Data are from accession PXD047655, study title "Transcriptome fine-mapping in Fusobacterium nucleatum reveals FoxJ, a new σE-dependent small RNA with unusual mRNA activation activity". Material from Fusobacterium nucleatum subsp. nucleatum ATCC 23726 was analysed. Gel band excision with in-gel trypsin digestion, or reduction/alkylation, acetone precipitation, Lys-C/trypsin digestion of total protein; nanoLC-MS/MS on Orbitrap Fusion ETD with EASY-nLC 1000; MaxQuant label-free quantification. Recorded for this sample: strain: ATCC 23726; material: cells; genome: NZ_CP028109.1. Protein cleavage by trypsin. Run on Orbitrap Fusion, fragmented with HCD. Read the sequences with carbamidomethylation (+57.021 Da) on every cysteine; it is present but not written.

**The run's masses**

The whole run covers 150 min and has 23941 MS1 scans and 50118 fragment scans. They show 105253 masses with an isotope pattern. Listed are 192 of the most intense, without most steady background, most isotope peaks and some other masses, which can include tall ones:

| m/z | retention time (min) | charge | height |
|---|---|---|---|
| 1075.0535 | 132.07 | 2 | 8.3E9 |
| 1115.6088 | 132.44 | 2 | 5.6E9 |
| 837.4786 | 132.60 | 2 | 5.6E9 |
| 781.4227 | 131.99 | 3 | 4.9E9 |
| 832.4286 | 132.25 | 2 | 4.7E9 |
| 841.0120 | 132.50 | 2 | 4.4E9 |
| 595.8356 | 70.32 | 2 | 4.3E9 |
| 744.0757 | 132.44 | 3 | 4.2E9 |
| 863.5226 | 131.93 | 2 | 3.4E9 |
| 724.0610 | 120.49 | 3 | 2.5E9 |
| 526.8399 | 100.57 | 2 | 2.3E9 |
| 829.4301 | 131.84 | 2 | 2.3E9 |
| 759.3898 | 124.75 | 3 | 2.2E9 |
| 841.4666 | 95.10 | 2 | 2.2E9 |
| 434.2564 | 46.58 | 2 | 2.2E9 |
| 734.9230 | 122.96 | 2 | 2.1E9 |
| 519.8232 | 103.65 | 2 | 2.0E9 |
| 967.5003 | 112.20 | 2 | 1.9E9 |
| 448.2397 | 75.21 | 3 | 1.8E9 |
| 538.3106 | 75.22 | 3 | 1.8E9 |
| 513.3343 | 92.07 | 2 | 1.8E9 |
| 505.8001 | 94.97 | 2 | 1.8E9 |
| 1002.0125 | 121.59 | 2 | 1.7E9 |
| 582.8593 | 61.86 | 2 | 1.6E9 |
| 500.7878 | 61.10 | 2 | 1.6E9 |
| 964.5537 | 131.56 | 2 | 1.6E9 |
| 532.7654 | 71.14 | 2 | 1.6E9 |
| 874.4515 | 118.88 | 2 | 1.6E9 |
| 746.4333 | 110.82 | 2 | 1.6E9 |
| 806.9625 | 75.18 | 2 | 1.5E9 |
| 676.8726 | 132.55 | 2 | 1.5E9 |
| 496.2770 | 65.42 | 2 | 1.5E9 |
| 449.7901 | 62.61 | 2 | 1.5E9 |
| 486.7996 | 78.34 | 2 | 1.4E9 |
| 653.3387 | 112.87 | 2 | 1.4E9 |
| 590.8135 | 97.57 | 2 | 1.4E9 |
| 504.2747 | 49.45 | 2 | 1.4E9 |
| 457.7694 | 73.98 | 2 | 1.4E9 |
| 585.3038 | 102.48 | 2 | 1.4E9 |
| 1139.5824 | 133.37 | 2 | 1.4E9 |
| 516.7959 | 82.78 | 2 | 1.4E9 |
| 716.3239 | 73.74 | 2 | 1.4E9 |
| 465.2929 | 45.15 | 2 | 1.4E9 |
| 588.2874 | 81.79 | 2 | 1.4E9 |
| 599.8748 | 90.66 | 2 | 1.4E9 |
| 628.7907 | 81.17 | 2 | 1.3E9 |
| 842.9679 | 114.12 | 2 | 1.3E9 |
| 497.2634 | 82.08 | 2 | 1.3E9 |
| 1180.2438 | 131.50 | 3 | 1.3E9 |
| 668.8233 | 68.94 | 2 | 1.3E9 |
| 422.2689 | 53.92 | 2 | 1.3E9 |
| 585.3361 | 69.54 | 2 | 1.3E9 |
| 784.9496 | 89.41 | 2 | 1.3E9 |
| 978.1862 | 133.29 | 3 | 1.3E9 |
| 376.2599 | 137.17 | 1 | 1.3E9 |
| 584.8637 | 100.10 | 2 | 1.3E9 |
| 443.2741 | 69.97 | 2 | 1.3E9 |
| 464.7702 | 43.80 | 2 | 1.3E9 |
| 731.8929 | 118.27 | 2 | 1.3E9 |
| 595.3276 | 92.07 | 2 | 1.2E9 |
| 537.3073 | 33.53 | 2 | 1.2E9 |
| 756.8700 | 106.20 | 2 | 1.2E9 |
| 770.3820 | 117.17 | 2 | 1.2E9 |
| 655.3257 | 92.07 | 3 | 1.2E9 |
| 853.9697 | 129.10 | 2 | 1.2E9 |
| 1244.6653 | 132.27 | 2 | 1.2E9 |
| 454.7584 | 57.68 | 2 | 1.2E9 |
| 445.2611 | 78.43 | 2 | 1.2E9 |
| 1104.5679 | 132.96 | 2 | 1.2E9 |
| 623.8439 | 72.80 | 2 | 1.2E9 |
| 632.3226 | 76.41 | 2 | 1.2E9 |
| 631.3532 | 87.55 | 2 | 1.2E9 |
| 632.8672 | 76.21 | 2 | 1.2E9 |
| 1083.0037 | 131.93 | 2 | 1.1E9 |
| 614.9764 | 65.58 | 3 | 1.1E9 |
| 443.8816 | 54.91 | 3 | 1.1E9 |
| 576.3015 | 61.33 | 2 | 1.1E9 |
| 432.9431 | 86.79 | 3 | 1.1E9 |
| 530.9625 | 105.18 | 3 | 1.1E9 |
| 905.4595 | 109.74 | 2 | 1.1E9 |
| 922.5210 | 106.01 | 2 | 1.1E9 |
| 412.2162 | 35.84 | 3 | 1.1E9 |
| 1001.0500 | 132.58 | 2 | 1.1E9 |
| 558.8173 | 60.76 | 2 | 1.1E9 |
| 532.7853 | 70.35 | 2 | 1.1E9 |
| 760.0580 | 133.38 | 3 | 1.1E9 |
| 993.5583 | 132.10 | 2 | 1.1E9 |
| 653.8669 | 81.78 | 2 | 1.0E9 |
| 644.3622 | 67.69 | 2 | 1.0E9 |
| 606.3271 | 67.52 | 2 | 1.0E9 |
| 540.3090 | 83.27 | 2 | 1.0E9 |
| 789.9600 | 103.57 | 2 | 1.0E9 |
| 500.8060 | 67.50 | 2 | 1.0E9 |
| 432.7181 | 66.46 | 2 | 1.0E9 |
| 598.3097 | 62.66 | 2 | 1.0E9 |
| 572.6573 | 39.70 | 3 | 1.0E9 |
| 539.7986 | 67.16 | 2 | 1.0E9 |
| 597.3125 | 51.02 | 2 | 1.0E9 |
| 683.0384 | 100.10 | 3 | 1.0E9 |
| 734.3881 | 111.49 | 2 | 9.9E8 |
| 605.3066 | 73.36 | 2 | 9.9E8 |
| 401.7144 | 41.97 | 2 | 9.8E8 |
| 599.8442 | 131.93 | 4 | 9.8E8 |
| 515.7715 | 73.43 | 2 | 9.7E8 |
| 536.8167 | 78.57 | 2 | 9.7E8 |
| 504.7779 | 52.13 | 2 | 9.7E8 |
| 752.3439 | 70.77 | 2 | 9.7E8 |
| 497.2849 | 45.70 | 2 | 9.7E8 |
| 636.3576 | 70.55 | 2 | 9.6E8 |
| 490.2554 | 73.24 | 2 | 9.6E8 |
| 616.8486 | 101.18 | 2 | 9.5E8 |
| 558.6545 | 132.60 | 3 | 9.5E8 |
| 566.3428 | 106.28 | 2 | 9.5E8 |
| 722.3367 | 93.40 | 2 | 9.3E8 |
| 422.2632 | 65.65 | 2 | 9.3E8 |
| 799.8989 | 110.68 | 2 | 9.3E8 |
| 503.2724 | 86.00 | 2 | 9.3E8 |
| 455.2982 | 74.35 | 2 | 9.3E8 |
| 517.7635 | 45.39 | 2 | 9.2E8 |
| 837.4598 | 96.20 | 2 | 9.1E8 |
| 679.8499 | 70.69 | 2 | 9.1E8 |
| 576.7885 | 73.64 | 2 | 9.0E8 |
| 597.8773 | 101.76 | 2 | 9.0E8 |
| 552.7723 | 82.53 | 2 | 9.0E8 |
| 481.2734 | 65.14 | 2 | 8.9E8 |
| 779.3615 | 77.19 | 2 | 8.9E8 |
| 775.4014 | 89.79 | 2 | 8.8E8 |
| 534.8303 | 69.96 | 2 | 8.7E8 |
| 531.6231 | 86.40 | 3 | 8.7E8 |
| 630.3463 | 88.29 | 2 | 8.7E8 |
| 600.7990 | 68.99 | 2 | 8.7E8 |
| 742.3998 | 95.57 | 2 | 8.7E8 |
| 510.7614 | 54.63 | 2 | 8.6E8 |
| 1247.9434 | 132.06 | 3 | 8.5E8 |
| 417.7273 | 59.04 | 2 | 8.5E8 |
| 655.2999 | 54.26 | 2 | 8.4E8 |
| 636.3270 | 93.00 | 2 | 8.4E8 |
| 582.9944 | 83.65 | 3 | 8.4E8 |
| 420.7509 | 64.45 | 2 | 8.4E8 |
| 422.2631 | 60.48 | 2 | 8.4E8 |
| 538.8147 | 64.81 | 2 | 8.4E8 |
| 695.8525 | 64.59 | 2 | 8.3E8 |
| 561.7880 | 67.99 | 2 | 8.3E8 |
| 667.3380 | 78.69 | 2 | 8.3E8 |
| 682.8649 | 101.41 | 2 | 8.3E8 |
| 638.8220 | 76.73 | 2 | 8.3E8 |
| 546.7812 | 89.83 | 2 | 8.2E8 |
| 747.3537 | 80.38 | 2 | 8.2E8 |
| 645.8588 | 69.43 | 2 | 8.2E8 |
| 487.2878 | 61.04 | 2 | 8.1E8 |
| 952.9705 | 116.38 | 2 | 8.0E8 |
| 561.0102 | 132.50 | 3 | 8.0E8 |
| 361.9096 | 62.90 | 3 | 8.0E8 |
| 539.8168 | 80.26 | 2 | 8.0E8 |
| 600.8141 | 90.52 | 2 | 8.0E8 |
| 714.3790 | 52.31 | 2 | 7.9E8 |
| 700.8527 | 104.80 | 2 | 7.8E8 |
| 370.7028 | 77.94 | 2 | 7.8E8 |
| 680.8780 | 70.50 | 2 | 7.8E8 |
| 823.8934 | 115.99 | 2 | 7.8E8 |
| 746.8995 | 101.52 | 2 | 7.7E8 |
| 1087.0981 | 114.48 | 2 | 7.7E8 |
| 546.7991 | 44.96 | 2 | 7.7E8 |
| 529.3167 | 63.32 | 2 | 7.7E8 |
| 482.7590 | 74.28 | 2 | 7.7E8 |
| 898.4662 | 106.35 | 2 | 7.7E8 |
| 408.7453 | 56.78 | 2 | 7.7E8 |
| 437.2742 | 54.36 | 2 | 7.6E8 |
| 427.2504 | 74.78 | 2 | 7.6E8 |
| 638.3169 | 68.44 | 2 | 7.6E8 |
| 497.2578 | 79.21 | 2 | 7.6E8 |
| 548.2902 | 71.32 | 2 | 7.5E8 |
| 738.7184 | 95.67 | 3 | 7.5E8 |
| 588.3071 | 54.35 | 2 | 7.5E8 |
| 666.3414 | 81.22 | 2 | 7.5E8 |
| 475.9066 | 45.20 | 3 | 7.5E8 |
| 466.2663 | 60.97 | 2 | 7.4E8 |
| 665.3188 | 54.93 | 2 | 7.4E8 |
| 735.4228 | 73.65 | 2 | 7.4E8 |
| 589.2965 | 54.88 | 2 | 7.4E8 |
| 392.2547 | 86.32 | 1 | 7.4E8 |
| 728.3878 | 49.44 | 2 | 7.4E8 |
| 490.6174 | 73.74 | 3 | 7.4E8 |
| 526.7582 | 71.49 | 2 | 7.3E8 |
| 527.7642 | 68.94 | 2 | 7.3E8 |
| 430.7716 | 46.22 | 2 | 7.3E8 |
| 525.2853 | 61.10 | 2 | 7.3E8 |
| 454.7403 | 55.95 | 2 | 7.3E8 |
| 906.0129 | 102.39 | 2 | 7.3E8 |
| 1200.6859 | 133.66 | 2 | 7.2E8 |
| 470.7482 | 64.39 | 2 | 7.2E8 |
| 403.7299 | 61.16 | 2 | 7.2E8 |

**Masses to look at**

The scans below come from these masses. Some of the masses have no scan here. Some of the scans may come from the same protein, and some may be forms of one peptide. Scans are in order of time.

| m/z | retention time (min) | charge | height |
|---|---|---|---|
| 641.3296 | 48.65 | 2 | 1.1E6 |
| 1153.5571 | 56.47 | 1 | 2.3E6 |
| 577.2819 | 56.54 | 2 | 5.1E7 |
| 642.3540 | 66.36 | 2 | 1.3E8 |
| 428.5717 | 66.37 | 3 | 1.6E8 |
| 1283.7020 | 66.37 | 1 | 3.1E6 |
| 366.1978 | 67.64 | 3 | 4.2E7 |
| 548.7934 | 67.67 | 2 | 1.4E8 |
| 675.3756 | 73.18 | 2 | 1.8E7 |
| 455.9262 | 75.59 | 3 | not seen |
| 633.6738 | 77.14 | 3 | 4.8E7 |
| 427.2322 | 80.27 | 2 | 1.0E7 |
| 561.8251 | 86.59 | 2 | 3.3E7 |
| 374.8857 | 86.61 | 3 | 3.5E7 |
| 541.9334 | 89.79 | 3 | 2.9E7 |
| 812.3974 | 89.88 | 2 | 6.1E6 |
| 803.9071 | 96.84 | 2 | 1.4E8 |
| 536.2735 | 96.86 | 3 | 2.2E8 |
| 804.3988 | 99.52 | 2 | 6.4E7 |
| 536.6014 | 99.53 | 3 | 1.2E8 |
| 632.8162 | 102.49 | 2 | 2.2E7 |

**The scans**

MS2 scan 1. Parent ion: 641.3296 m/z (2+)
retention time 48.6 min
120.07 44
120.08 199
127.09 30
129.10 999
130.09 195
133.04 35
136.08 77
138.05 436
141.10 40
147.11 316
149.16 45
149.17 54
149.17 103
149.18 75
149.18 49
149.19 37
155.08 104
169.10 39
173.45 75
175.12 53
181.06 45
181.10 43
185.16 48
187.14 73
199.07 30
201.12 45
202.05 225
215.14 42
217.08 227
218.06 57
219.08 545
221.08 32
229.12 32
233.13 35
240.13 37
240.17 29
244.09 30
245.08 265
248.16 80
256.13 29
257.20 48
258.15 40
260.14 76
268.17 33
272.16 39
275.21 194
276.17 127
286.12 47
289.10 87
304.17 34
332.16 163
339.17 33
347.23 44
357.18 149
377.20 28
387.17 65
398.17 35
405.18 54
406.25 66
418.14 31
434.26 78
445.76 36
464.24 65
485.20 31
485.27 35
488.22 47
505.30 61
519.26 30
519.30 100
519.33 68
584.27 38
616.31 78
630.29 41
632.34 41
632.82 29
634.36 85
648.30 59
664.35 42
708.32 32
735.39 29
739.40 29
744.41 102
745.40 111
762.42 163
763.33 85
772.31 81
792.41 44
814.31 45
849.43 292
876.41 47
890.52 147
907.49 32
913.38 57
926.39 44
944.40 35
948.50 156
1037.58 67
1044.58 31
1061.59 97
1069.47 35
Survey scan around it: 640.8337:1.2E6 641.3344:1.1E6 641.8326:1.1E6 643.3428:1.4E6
Marked peaks:
m/z 147.11: y1
m/z 275.21: y2
m/z 406.25: y3
m/z 519.33: y4
m/z 634.36: y5
m/z 762.42: y6
m/z 890.52: y7
m/z 445.76: y7²⁺
m/z 1037.58: y8
m/z 519.30: y8²⁺
m/z 245.08: b2
m/z 648.30: b5
m/z 763.33: b6
m/z 876.41: b7
m/z 129.10: y1-H2O
m/z 130.09: y1-NH3
m/z 257.20: y2-H2O
m/z 744.41: y6-H2O
m/z 745.40: y6-NH3
m/z 630.29: b5-H2O
m/z 217.08: a2
m/z 632.82: prec-NH3²⁺
m/z 357.18: int QDL
m/z 485.27: int KQDL
m/z 488.22: int QDLM
m/z 519.26: int FKQD
m/z 120.08: imm F
Sequences that fit: {"DEFKQDLMKK": "99%"}
Source protein: UDP-N-acetylglucosamine 4,6-dehydratase (pseB, D5RFG3)

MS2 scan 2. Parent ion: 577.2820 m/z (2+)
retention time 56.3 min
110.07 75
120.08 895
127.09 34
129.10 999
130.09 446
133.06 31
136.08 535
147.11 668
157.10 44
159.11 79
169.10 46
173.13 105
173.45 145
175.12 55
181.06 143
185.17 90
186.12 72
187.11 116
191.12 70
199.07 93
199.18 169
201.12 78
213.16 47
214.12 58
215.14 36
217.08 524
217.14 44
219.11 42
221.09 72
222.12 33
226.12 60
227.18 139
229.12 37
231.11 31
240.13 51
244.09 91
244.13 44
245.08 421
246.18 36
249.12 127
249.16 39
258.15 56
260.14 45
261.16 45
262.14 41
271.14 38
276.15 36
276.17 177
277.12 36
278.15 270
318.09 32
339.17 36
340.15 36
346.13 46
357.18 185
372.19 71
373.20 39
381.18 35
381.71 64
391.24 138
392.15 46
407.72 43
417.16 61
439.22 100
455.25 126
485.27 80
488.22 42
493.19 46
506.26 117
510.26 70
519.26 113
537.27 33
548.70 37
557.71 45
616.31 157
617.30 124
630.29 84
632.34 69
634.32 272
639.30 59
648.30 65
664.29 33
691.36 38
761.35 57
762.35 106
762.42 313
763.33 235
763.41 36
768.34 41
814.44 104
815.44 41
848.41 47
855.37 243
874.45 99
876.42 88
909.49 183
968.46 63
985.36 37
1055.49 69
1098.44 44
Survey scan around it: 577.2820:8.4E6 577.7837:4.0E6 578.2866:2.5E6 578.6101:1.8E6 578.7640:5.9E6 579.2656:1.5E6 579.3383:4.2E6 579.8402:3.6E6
Against scan 1, this peptide measures about 128.10 Da lighter. Shared peaks include that scan's b2, b5, b6, b7 and y1. Moved by the same mass: that scan's y3 to 278.15 (y2 here), y4 to 391.24 (y3 here), y5 to 506.26 (y4 here), y6 to 634.32 (y5 here), y7 to 762.42 (y6 here).
Marked peaks:
m/z 147.11: y1
m/z 278.15: y2
m/z 391.24: y3
m/z 506.26: y4
m/z 634.32: y5
m/z 762.42: y6
m/z 381.71: y6²⁺
m/z 909.49: y7
m/z 455.25: y7²⁺
m/z 245.08: b2
m/z 392.15: b3
m/z 648.30: b5
m/z 763.33: b6
m/z 876.42: b7
m/z 129.10: y1-H2O
m/z 130.09: y1-NH3
m/z 260.14: y2-H2O
m/z 616.31: y5-H2O
m/z 617.30: y5-NH3
m/z 373.20: y6-NH3²⁺
m/z 630.29: b5-H2O
m/z 217.08: a2
m/z 201.12: int DL-CO
m/z 229.12: int DL
m/z 244.09: int QD
m/z 249.12: int EF-CO
m/z 276.17: int FK
m/z 277.12: int EF
m/z 357.18: int QDL
m/z 372.19: int KQD
m/z 485.27: int KQDL
m/z 488.22: int QDLM
m/z 519.26: int FKQD
m/z 120.08: imm F
Sequences that fit: {"DEFKQDLMK": "99%"}
Source protein: UDP-N-acetylglucosamine 4,6-dehydratase (pseB, D5RFG3)
Apparently also in the isolation window: VSISEEAYEK (2+), giving b2 187.11, y2 276.15, y3 439.22, y4 510.26, y5 639.30, y6 768.34, y7 855.37, y8 968.46, y9 1055.49

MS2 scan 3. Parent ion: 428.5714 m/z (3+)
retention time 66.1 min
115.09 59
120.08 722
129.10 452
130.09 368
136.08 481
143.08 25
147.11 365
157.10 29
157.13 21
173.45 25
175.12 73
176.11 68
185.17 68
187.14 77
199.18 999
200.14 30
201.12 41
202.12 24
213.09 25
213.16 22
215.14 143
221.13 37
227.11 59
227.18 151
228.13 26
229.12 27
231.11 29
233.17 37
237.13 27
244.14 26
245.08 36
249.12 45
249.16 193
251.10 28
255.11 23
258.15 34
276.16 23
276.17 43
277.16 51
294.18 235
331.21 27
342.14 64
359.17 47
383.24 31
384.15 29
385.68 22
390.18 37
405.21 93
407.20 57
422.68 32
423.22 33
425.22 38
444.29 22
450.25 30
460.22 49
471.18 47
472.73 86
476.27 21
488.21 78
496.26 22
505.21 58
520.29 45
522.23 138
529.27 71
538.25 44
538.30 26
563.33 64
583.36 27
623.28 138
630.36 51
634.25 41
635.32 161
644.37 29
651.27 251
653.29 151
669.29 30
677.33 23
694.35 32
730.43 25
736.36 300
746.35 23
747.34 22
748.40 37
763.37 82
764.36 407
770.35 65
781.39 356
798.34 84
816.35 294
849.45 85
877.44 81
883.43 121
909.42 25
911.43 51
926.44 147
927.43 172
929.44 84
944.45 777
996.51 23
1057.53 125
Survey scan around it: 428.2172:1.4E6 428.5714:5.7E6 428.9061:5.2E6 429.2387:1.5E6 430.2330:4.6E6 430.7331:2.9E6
Marked peaks:
m/z 147.11: y1
m/z 294.18: y2
m/z 423.22: y3
m/z 538.25: y4
m/z 694.35: y5
m/z 781.39: y6
m/z 944.45: y7
m/z 472.73: y7²⁺
m/z 1057.53: y8
m/z 529.27: y8²⁺
m/z 227.18: b2
m/z 129.10: y1-H2O
m/z 130.09: y1-NH3
m/z 276.17: y2-H2O
m/z 277.16: y2-NH3
m/z 405.21: y3-H2O
m/z 677.33: y5-NH3
m/z 763.37: y6-H2O
m/z 764.36: y6-NH3
m/z 926.44: y7-H2O
m/z 927.43: y7-NH3
m/z 199.18: a2
m/z 244.14: int SR
m/z 245.08: int DE
m/z 251.10: int YS
m/z 359.17: int SRD
m/z 407.20: int YSR
m/z 488.21: int SRDE
m/z 520.29: int IYSR
m/z 522.23: int YSRD
m/z 120.08: imm F
m/z 136.08: imm Y
Sequences that fit: {"IIIYSRDEFK": "99%"}
Source protein: UDP-N-acetylglucosamine 4,6-dehydratase (pseB, D5RFG3)

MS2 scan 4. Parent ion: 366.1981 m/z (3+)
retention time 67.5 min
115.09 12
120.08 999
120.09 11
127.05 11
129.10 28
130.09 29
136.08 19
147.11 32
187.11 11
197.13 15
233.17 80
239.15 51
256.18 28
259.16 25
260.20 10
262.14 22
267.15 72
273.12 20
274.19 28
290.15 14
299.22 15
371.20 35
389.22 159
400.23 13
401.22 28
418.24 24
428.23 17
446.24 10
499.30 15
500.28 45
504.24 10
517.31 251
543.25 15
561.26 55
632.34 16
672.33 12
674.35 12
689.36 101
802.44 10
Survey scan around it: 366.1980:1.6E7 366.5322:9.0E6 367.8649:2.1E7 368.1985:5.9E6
Marked peaks:
m/z 147.11: y1
m/z 262.14: y2
m/z 418.24: y3
m/z 517.31: y4
m/z 259.16: y4²⁺
m/z 632.34: y5
m/z 689.36: y6
m/z 802.44: y7
m/z 129.10: y1-H2O
m/z 130.09: y1-NH3
m/z 400.23: y3-H2O
m/z 401.22: y3-NH3
m/z 499.30: y4-H2O
m/z 500.28: y4-NH3
m/z 672.33: y6-NH3
m/z 267.15: a2
m/z 256.18: int VR
m/z 371.20: int DVR
m/z 428.23: int GDVR
m/z 120.08: imm F
Sequences that fit: {"FFIGDVRDK": "99%"}
Source protein: UDP-N-acetylglucosamine 4,6-dehydratase (pseB, D5RFG3)

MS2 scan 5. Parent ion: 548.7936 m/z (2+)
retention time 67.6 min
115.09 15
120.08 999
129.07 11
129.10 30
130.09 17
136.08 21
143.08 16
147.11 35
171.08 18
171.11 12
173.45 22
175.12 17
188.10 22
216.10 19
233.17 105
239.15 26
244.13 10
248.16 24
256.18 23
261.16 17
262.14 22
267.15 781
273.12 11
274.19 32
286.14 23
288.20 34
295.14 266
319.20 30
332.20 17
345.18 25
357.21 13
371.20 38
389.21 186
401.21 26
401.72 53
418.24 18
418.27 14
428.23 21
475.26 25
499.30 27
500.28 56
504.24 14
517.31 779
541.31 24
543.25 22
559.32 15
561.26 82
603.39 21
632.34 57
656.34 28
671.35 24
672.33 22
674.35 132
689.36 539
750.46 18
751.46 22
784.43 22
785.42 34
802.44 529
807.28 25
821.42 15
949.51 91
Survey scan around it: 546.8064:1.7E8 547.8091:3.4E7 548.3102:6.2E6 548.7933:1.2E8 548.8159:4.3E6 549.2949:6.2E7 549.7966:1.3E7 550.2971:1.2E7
Same neutral mass as scan 4, at another charge and at about the same time. Recurring here: that scan's y1, y2, y3, y4, y5, y6 and y7.
Marked peaks:
m/z 147.11: y1
m/z 262.14: y2
m/z 418.24: y3
m/z 517.31: y4
m/z 632.34: y5
m/z 689.36: y6
m/z 345.18: y6²⁺
m/z 802.44: y7
m/z 401.72: y7²⁺
m/z 949.51: y8
m/z 475.26: y8²⁺
m/z 295.14: b2
m/z 129.10: y1-H2O
m/z 130.09: y1-NH3
m/z 244.13: y2-H2O
m/z 401.21: y3-NH3
m/z 499.30: y4-H2O
m/z 500.28: y4-NH3
m/z 671.35: y6-H2O
m/z 672.33: y6-NH3
m/z 784.43: y7-H2O
m/z 785.42: y7-NH3
m/z 267.15: a2
m/z 171.11: int IG
m/z 233.17: int FI-CO
m/z 256.18: int VR
m/z 261.16: int FI
m/z 286.14: int IGD
m/z 371.20: int DVR
m/z 428.23: int GDVR
m/z 120.08: imm F
Sequences that fit: {"FFIGDVRDK": "99%"}
Source protein: UDP-N-acetylglucosamine 4,6-dehydratase (pseB, D5RFG3)

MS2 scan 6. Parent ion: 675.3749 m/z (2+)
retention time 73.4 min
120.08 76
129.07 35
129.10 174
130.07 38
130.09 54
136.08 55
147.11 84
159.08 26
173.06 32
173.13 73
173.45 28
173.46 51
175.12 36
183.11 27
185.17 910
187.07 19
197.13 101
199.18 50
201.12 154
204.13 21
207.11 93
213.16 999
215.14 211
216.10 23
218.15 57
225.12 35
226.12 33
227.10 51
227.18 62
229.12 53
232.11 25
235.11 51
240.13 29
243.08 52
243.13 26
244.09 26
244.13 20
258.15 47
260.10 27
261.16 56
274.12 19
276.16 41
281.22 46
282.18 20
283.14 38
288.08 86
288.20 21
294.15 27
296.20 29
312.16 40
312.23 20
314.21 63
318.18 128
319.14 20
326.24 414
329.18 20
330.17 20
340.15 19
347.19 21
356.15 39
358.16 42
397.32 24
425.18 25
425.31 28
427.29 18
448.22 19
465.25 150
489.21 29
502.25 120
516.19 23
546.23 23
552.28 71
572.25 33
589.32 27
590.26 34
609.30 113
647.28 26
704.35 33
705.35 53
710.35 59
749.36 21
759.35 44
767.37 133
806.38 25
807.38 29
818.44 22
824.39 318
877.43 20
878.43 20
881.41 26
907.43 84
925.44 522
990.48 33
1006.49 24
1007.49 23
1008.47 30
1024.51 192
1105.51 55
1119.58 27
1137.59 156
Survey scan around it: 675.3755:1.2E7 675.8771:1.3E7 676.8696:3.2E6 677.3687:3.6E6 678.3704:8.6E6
Marked peaks:
m/z 147.11: y1
m/z 261.16: y2
m/z 318.18: y3
m/z 465.25: y4
m/z 552.28: y5
m/z 609.30: y6
m/z 710.35: y7
m/z 767.37: y8
m/z 824.39: y9
m/z 925.44: y10
m/z 1024.51: y11
m/z 1137.59: y12
m/z 213.16: b2
m/z 326.24: b3
m/z 425.31: b4
m/z 129.10: y1-H2O
m/z 130.09: y1-NH3
m/z 244.13: y2-NH3
m/z 448.22: y4-NH3
m/z 749.36: y8-H2O
m/z 806.38: y9-H2O
m/z 907.43: y10-H2O
m/z 1006.49: y11-H2O
m/z 1007.49: y11-NH3
m/z 1119.58: y12-H2O
m/z 185.17: a2
m/z 397.32: a4
m/z 159.08: int TG
m/z 173.13: int VT-CO
m/z 183.11: int VT-H2O
m/z 199.18: int IL-CO
m/z 201.12: int VT
m/z 207.11: int SF-CO
m/z 216.10: int TGG
m/z 227.18: int IL
m/z 235.11: int SF
m/z 240.13: int VTG-H2O
m/z 258.15: int VTG
m/z 296.20: int LVT-H2O
m/z 314.21: int LVT
m/z 319.14: int FGN
m/z 427.29: int ILVT
m/z 120.08: imm F
Sequences that fit: {"VILVTGGTGSFGNK": "99%"}
Source protein: UDP-N-acetylglucosamine 4,6-dehydratase (pseB, D5RFG3)

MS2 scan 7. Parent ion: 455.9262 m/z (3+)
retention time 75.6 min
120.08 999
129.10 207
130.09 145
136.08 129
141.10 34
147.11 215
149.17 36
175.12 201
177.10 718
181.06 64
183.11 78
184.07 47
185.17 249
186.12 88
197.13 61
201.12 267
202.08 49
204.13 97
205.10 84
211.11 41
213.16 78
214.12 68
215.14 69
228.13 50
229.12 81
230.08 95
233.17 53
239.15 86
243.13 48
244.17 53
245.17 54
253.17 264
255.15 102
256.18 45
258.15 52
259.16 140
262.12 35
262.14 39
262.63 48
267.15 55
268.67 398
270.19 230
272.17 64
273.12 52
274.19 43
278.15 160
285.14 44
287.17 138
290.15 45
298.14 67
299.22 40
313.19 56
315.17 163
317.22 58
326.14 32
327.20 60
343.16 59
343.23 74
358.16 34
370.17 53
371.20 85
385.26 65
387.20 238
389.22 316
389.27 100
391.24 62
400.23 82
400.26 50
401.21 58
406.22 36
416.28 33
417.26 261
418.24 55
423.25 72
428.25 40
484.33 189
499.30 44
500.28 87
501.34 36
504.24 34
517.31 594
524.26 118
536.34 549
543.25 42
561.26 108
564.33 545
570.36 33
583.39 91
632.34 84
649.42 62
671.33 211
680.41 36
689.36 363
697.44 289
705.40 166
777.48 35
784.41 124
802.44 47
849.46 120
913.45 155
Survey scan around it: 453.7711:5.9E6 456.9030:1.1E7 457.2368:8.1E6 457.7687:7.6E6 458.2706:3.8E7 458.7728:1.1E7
Against scan 5, this peptide measures about 269.18 Da heavier. Shared peaks include that scan's y1, y2, y3, y4, y5, y6 and y7. Shifted by that mass: that scan's b2 to 564.33 (b4 here).
Marked peaks:
m/z 147.11: y1
m/z 262.14: y2
m/z 418.24: y3
m/z 517.31: y4
m/z 259.16: y4²⁺
m/z 632.34: y5
m/z 689.36: y6
m/z 802.44: y7
m/z 270.19: b2
m/z 417.26: b3
m/z 564.33: b4
m/z 849.46: b7
m/z 129.10: y1-H2O
m/z 130.09: y1-NH3
m/z 401.21: y3-NH3
m/z 499.30: y4-H2O
m/z 500.28: y4-NH3
m/z 253.17: b2-NH3
m/z 400.23: b3-NH3
m/z 389.27: a3
m/z 536.34: a4
m/z 371.20: int DVR
m/z 120.08: imm F
Sequences that fit: {"LRFFIGDVRDK": "99%"}
Source protein: UDP-N-acetylglucosamine 4,6-dehydratase (pseB, D5RFG3)
Apparently also in the isolation window: LNDIEIFHPDR (3+), giving y1 175.12, b2 228.13, y2 290.15, b3 343.16, y3 387.20, y4 524.26, y5 671.33, y6 784.41, y7 913.45

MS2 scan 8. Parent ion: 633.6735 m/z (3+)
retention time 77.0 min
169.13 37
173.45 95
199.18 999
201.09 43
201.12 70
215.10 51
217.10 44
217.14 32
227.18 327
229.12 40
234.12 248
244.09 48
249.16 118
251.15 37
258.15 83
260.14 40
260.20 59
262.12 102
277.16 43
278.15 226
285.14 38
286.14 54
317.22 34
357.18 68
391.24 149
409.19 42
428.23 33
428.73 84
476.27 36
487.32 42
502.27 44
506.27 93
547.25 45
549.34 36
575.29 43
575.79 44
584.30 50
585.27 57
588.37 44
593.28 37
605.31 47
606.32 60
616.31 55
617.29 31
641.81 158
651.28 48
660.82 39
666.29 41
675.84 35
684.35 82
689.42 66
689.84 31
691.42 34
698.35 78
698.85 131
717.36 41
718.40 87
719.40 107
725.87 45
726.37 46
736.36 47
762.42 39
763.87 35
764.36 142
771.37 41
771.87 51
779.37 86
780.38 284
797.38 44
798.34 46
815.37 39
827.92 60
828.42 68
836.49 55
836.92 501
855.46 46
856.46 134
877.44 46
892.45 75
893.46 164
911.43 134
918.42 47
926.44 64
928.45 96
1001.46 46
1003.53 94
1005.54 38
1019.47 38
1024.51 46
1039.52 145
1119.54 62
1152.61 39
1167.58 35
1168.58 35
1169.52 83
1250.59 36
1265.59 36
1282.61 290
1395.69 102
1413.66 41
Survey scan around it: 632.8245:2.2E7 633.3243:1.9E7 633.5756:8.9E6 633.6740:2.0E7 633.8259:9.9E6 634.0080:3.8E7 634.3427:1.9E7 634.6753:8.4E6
Against scan 3, the neutral mass is about 615.31 Da heavier. Recurring here: that scan's b2. Shifted by that mass, divided by the ion's charge: scan 3's y1 to 762.42 (y6 here), y7²⁺ to 780.38 (y12²⁺ here), y8²⁺ to 836.92 (y13²⁺ here).
Marked peaks:
m/z 278.15: y2
m/z 391.24: y3
m/z 506.27: y4
m/z 762.42: y6
m/z 698.85: y11²⁺
m/z 780.38: y12²⁺
m/z 836.92: y13²⁺
m/z 893.46: y14²⁺
m/z 227.18: b2
m/z 260.14: y2-H2O
m/z 616.31: y5-H2O
m/z 617.29: y5-NH3
m/z 892.45: y7-NH3
m/z 689.84: y11-H2O²⁺
m/z 771.37: y12-H2O²⁺
m/z 771.87: y12-NH3²⁺
m/z 827.92: y13-H2O²⁺
m/z 828.42: y13-NH3²⁺
m/z 199.18: a2
m/z 357.18: int QDL
Sequences that fit: {"IIIYSRDEFKQDLMK": "99%"}
Source protein: UDP-N-acetylglucosamine 4,6-dehydratase (pseB, D5RFG3)

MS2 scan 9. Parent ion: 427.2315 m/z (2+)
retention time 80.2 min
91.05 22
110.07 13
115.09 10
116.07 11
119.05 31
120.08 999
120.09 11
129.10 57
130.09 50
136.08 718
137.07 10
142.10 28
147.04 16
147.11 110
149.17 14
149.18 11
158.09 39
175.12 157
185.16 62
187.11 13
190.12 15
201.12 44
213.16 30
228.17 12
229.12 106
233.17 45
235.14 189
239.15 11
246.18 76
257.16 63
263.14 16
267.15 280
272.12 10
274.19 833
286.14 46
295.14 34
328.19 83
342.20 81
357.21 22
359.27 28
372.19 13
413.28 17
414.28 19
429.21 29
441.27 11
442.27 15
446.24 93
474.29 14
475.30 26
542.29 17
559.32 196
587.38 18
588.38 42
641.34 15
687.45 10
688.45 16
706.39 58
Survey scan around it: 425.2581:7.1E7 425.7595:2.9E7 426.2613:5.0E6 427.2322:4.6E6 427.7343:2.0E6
Against scan 4, this peptide measures about 243.12 Da lighter. Moved by the same mass: scan 4's y3 to 175.12 (y1 here), y4 to 274.19 (y2 here), y6 to 446.24 (y4 here), y7 to 559.32 (y5 here).
Marked peaks:
m/z 175.12: y1
m/z 274.19: y2
m/z 446.24: y4
m/z 559.32: y5
m/z 706.39: y6
m/z 295.14: b2
m/z 158.09: y1-NH3
m/z 257.16: y2-NH3
m/z 372.19: y3-NH3
m/z 429.21: y4-NH3
m/z 542.29: y5-NH3
m/z 267.15: a2
m/z 272.12: int GDV
m/z 286.14: int IGD
m/z 120.08: imm F
Sequences that fit: {"FFIGDVR": "99%"}
Source protein: UDP-N-acetylglucosamine 4,6-dehydratase (pseB, D5RFG3)

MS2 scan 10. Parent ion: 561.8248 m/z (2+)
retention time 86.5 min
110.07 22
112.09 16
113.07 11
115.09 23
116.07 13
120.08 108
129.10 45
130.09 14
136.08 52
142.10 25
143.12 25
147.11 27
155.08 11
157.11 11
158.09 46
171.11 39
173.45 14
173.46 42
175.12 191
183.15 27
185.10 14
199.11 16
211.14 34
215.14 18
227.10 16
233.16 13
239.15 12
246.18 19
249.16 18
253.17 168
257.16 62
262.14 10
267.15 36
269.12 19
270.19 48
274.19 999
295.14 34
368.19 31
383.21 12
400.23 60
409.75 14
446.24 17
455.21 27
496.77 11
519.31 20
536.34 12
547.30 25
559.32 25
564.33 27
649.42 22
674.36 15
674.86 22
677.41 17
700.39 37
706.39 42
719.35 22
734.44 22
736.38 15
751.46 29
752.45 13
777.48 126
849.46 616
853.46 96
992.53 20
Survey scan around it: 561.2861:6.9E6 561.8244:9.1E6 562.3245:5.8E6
Compared with scan 7, this peptide measures about 243.12 Da lighter. Recurring here: scan 7's b2, b4 and b7. Moved by the same mass: that scan's y3 to 175.12 (y1 here), y4 to 274.19 (y2 here), y6 to 446.24 (y4 here), y7 to 559.32 (y5 here).
Marked peaks:
m/z 175.12: y1
m/z 274.19: y2
m/z 446.24: y4
m/z 559.32: y5
m/z 706.39: y6
m/z 853.46: y7
m/z 270.19: b2
m/z 564.33: b4
m/z 677.41: b5
m/z 734.44: b6
m/z 849.46: b7
m/z 157.11: y1-H2O
m/z 158.09: y1-NH3
m/z 257.16: y2-NH3
m/z 992.53: y8-NH3
m/z 496.77: y8-NH3²⁺
m/z 253.17: b2-NH3
m/z 400.23: b3-NH3
m/z 547.30: b4-NH3
m/z 536.34: a4
m/z 649.42: a5
m/z 143.12: int IG-CO
m/z 171.11: int IG
m/z 267.15: int FF-CO
m/z 295.14: int FF
m/z 112.09: imm R-NH3
m/z 120.08: imm F
Sequences that fit: {"LRFFIGDVR": "99%"}
Source protein: UDP-N-acetylglucosamine 4,6-dehydratase (pseB, D5RFG3)

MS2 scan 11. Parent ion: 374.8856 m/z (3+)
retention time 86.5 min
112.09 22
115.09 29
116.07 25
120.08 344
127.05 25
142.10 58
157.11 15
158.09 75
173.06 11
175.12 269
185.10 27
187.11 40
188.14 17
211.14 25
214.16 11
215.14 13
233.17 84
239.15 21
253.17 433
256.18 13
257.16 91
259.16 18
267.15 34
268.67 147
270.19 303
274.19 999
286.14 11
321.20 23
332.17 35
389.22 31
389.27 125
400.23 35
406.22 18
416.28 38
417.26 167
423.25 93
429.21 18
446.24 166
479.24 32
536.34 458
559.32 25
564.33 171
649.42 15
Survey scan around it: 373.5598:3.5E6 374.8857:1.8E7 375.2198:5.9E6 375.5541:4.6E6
The same neutral mass as scan 10, at another charge and at about the same time. Recurring here: that scan's b2, b4, y1, y2, y4 and y5.
Marked peaks:
m/z 175.12: y1
m/z 274.19: y2
m/z 389.22: y3
m/z 446.24: y4
m/z 559.32: y5
m/z 270.19: b2
m/z 417.26: b3
m/z 564.33: b4
m/z 157.11: y1-H2O
m/z 158.09: y1-NH3
m/z 256.18: y2-H2O
m/z 257.16: y2-NH3
m/z 429.21: y4-NH3
m/z 253.17: b2-NH3
m/z 400.23: b3-NH3
m/z 389.27: a3
m/z 536.34: a4
m/z 173.06: int GD
m/z 286.14: int IGD
m/z 112.09: imm R-NH3
m/z 120.08: imm F
Sequences that fit: {"LRFFIGDVR": "99%"}
Source protein: UDP-N-acetylglucosamine 4,6-dehydratase (pseB, D5RFG3)

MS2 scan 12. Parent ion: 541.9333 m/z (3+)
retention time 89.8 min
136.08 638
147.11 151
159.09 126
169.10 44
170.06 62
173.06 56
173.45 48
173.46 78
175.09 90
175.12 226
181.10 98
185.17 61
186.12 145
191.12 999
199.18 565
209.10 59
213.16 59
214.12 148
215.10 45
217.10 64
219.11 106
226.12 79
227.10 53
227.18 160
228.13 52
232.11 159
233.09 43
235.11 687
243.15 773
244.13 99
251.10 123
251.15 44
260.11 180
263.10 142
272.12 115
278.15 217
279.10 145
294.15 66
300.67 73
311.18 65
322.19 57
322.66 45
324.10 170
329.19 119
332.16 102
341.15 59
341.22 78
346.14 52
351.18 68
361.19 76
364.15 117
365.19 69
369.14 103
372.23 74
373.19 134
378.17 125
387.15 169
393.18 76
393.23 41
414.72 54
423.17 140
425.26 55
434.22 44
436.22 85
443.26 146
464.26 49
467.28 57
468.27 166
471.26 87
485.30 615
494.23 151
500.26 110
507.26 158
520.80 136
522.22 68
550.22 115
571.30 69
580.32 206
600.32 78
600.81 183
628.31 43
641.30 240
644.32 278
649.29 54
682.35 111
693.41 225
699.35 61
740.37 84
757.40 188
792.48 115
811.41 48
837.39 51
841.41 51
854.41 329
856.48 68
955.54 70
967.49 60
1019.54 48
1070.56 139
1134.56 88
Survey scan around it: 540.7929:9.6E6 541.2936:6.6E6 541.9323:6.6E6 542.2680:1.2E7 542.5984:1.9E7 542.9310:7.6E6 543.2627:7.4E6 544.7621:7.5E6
Marked peaks:
m/z 147.11: y1
m/z 294.15: y2
m/z 365.19: y3
m/z 436.22: y4
m/z 507.26: y5
m/z 644.32: y6
m/z 322.66: y6²⁺
m/z 757.40: y7
m/z 856.48: y8
m/z 1019.54: y9
m/z 1134.56: y10
m/z 219.11: b2
m/z 372.23: y4-CH4SO
m/z 443.26: y5-CH4SO
m/z 580.32: y6-CH4SO
m/z 693.41: y7-CH4SO
m/z 792.48: y8-CH4SO
m/z 955.54: y9-CH4SO
m/z 1070.56: y10-CH4SO
m/z 191.12: a2
m/z 214.12: int AAA
m/z 272.12: int DGV
m/z 322.19: int IHA
m/z 351.18: int HAAA
m/z 378.17: int VDY
m/z 387.15: int DGVD
m/z 393.23: int IHAA
m/z 136.08: imm Y
Sequences that fit: {"AFDGVDYVIHAAAM[Oxidation]K": "99%"}
Source protein: UDP-N-acetylglucosamine 4,6-dehydratase (pseB, D5RFG3) (or a close relative)
Apparently also in the isolation window: IINVFTDMK (2+), giving b2 227.18, y2 278.15, b3 341.22, y3 393.18, y4 494.23, y5 641.30, y6 740.37, y7 854.41, y8 967.49

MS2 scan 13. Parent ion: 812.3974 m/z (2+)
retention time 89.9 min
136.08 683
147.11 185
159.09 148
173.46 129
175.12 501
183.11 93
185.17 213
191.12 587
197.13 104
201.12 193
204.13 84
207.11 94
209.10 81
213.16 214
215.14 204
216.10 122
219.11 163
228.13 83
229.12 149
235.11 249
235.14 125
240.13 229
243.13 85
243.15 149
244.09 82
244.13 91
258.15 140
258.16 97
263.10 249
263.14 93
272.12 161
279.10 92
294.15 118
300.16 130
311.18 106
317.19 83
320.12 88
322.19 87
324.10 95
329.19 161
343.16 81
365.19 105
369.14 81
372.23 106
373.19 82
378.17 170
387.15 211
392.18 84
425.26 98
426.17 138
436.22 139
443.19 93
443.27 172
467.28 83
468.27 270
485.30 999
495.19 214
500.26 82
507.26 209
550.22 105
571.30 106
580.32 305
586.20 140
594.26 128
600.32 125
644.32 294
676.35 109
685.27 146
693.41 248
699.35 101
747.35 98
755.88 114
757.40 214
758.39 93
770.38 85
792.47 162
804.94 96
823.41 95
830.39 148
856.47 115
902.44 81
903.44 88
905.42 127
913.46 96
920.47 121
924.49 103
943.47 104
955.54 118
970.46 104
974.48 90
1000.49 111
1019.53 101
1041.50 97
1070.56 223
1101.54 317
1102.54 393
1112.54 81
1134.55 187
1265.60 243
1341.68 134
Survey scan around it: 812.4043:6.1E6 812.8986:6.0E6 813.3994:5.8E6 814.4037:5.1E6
The same neutral mass as scan 12, at another charge and at about the same time. The peaks in common include that scan's y2, y3, y4, y5, y6, y7, y8 and y9.
Marked peaks:
m/z 147.11: y1
m/z 294.15: y2
m/z 365.19: y3
m/z 436.22: y4
m/z 507.26: y5
m/z 644.32: y6
m/z 757.40: y7
m/z 856.47: y8
m/z 1019.53: y9
m/z 219.11: b2
m/z 372.23: y4-CH4SO
m/z 443.27: y5-CH4SO
m/z 580.32: y6-CH4SO
m/z 693.41: y7-CH4SO
m/z 792.47: y8-CH4SO
m/z 955.54: y9-CH4SO
m/z 1070.56: y10-CH4SO
m/z 1341.68: y13-CH4SO
m/z 191.12: a2
m/z 136.08: imm Y
Sequences that fit: {"AFDGVDYVIHAAAM[Oxidation]K": "99%"}
Source protein: UDP-N-acetylglucosamine 4,6-dehydratase (pseB, D5RFG3) (or a close relative)
Apparently also in the isolation window: DFYCVILDDPGRR (2+), giving y1 175.12, b2 263.10, b3 426.17, y4 485.30, b4 586.20, y5 600.32, b5 685.27

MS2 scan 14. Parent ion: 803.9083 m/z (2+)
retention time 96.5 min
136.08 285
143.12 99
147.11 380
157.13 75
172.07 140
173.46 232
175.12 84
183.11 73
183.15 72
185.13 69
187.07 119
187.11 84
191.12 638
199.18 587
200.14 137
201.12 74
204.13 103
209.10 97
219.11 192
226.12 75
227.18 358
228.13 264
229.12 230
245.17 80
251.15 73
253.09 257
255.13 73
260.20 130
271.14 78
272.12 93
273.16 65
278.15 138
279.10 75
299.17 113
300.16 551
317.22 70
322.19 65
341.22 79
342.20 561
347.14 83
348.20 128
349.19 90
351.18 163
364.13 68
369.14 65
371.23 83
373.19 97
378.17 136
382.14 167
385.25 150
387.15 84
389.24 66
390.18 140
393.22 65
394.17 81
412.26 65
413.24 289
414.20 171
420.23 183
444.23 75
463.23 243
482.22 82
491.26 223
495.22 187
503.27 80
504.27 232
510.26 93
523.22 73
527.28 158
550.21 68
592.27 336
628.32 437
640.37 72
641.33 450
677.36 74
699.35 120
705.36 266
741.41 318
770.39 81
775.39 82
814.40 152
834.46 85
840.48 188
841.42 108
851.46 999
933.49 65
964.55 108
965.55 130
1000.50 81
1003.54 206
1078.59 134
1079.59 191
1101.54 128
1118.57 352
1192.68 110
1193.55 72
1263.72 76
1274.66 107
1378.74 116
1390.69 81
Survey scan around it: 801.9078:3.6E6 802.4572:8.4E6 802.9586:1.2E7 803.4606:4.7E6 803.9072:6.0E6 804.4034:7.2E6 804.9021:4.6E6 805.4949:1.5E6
Marked peaks:
m/z 147.11: y1
m/z 278.15: y2
m/z 349.19: y3
m/z 420.23: y4
m/z 491.26: y5
m/z 628.32: y6
m/z 741.41: y7
m/z 840.48: y8
m/z 1003.54: y9
m/z 1118.57: y10
m/z 1274.66: y12
m/z 219.11: b2
m/z 390.18: b4
m/z 1101.54: y10-NH3
m/z 191.12: a2
m/z 271.14: int NGV
m/z 272.12: int GVD
m/z 322.19: int IHA
m/z 351.18: int HAAA
m/z 378.17: int VDY
m/z 393.22: int IHAA
m/z 136.08: imm Y
Sequences that fit: {"AFNGVDYVIHAAAMK": "99%"}
Source protein: UDP-N-acetylglucosamine 4,6-dehydratase (pseB, D5RFG3)
Apparently also in the isolation window: ILDALNIPIHDELK (2+), giving b2 227.18, y2 260.20, b3 342.20, y3 389.24, b4 413.24, y4 504.27, b6 640.37, y5 641.33, y7 851.46, y8 964.55, y9 1078.59

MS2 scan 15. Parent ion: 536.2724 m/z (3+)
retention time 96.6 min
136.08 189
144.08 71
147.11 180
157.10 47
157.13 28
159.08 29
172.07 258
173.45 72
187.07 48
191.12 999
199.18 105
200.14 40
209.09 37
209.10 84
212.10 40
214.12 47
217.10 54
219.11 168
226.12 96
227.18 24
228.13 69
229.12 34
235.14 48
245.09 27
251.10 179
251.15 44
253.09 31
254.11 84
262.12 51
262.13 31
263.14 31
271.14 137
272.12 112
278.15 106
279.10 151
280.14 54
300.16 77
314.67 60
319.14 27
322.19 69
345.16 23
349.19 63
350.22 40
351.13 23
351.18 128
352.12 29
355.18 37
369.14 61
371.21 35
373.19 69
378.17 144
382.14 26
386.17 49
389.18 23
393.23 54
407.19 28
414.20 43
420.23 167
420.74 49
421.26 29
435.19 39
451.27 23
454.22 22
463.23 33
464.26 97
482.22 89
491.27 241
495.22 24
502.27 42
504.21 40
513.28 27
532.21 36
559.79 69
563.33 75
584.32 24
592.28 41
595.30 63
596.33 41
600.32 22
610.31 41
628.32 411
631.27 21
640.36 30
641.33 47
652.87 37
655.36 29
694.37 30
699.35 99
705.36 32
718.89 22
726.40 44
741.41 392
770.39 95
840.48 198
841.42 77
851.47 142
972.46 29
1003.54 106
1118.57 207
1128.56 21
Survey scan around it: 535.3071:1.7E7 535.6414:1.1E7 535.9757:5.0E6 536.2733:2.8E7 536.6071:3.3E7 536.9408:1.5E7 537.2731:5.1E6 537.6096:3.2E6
Same neutral mass as scan 14, in a different charge state and at about the same time. Shared peaks include scan 14's y3, y4, y5, y6, y7, y8, y9 and y10.
Marked peaks:
m/z 147.11: y1
m/z 278.15: y2
m/z 349.19: y3
m/z 420.23: y4
m/z 491.27: y5
m/z 628.32: y6
m/z 314.67: y6²⁺
m/z 741.41: y7
m/z 371.21: y7²⁺
m/z 840.48: y8
m/z 420.74: y8²⁺
m/z 1003.54: y9
m/z 502.27: y9²⁺
m/z 1118.57: y10
m/z 559.79: y10²⁺
m/z 219.11: b2
m/z 600.32: y11-H2O²⁺
m/z 191.12: a2
m/z 144.08: int NG-CO
m/z 157.10: int GV
m/z 172.07: int NG
m/z 209.10: int HA
m/z 214.12: int AAA
m/z 235.14: int YV-CO
m/z 251.10: int DY-CO
m/z 251.15: int IH
m/z 262.12: int FN
m/z 263.14: int YV
m/z 271.14: int NGV
m/z 272.12: int GVD
m/z 279.10: int DY
m/z 280.14: int HAA
m/z 319.14: int FNG
m/z 322.19: int IHA
m/z 345.16: int AAAM
m/z 350.22: int VIH
m/z 351.18: int HAAA
m/z 378.17: int VDY
m/z 386.17: int NGVD
m/z 393.23: int IHAA
m/z 421.26: int VIHA
m/z 435.19: int GVDY
m/z 513.28: int YVIH
m/z 136.08: imm Y
Sequences that fit: {"AFNGVDYVIHAAAMK": "99%"}
Source protein: UDP-N-acetylglucosamine 4,6-dehydratase (pseB, D5RFG3)

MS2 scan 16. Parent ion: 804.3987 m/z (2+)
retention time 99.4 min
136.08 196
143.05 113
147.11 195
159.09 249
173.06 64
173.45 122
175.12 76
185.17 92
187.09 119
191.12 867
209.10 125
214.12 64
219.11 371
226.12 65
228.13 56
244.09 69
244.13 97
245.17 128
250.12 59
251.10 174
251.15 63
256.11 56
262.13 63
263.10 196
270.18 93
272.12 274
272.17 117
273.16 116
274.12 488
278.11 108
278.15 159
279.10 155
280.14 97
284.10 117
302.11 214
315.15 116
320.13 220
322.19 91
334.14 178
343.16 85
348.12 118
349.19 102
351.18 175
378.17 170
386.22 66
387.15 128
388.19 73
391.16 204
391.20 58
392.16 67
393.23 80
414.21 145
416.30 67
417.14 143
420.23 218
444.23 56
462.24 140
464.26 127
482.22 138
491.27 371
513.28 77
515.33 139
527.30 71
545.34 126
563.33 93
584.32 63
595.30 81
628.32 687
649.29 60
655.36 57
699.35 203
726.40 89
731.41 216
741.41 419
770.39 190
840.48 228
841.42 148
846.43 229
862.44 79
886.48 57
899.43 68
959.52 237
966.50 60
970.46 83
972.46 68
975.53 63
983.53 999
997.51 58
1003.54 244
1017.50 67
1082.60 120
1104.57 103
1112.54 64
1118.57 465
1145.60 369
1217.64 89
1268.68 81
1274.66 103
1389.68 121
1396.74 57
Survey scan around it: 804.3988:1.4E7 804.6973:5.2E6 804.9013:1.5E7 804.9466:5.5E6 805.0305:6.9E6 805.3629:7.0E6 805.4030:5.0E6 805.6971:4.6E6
Compared with scan 12, the neutral mass is about 16.00 Da lighter. Recurring here: that scan's b2 and y1. Shifted by that mass: that scan's y2 to 278.15, y3 to 349.19, y4 to 420.23, y5 to 491.27, y6 to 628.32.
Marked peaks:
m/z 147.11: y1
m/z 278.15: y2
m/z 349.19: y3
m/z 420.23: y4
m/z 491.27: y5
m/z 628.32: y6
m/z 741.41: y7
m/z 840.48: y8
m/z 1003.54: y9
m/z 1118.57: y10
m/z 1217.64: y11
m/z 1274.66: y12
m/z 1389.68: y13
m/z 219.11: b2
m/z 334.14: b3
m/z 391.16: b4
m/z 191.12: a2
m/z 214.12: int AAA
m/z 272.12: int DGV
m/z 280.14: int HAA
m/z 320.13: int FDG
m/z 322.19: int IHA
m/z 351.18: int HAAA
m/z 378.17: int VDY
m/z 387.15: int DGVD
m/z 393.23: int IHAA
m/z 513.28: int YVIH
m/z 136.08: imm Y
Sequences that fit: {"AFDGVDYVIHAAAMK": "99%"}
Source protein: UDP-N-acetylglucosamine 4,6-dehydratase (pseB, D5RFG3) (or a close relative)

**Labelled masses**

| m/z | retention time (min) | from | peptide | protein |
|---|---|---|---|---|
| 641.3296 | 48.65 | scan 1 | DEFKQDLMKK | pseB |
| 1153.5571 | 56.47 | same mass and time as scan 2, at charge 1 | DEFKQDLMK | pseB |
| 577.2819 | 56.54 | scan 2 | DEFKQDLMK | pseB |
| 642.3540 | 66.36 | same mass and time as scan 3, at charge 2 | IIIYSRDEFK | pseB |
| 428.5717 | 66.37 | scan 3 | IIIYSRDEFK | pseB |
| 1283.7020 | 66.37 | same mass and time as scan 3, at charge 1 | IIIYSRDEFK | pseB |
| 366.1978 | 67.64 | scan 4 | FFIGDVRDK | pseB |
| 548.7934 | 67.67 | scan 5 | FFIGDVRDK | pseB |
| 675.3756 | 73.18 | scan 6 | VILVTGGTGSFGNK | pseB |
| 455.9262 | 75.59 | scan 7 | LRFFIGDVRDK | pseB |
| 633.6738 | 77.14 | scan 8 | IIIYSRDEFKQDLMK | pseB |
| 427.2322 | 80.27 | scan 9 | FFIGDVR | pseB |
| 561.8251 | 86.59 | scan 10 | LRFFIGDVR | pseB |
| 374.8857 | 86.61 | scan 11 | LRFFIGDVR | pseB |
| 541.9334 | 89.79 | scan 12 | AFDGVDYVIHAAAM[Oxidation]K | pseB (or a close relative) |
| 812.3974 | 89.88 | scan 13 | AFDGVDYVIHAAAM[Oxidation]K | pseB (or a close relative) |
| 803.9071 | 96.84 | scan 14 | AFNGVDYVIHAAAMK | pseB |
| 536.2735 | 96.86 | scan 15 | AFNGVDYVIHAAAMK | pseB |
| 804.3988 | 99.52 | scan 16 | AFDGVDYVIHAAAMK | pseB (or a close relative) |
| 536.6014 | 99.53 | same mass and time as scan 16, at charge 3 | AFDGVDYVIHAAAMK | pseB (or a close relative) |
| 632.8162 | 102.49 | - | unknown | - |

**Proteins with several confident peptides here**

- Scans 1, 2, 3, 4, 5, 6, 7, 8, 9, 10, 11, 12, 13, 14, 15 and 16: 11 peptides of UDP-N-acetylglucosamine 4,6-dehydratase (pseB, D5RFG3). These scans cover residues 6-19, 33-48, 62-72 and 78-92 of its 336 residues. 1 of the peptides could also come from a close relative.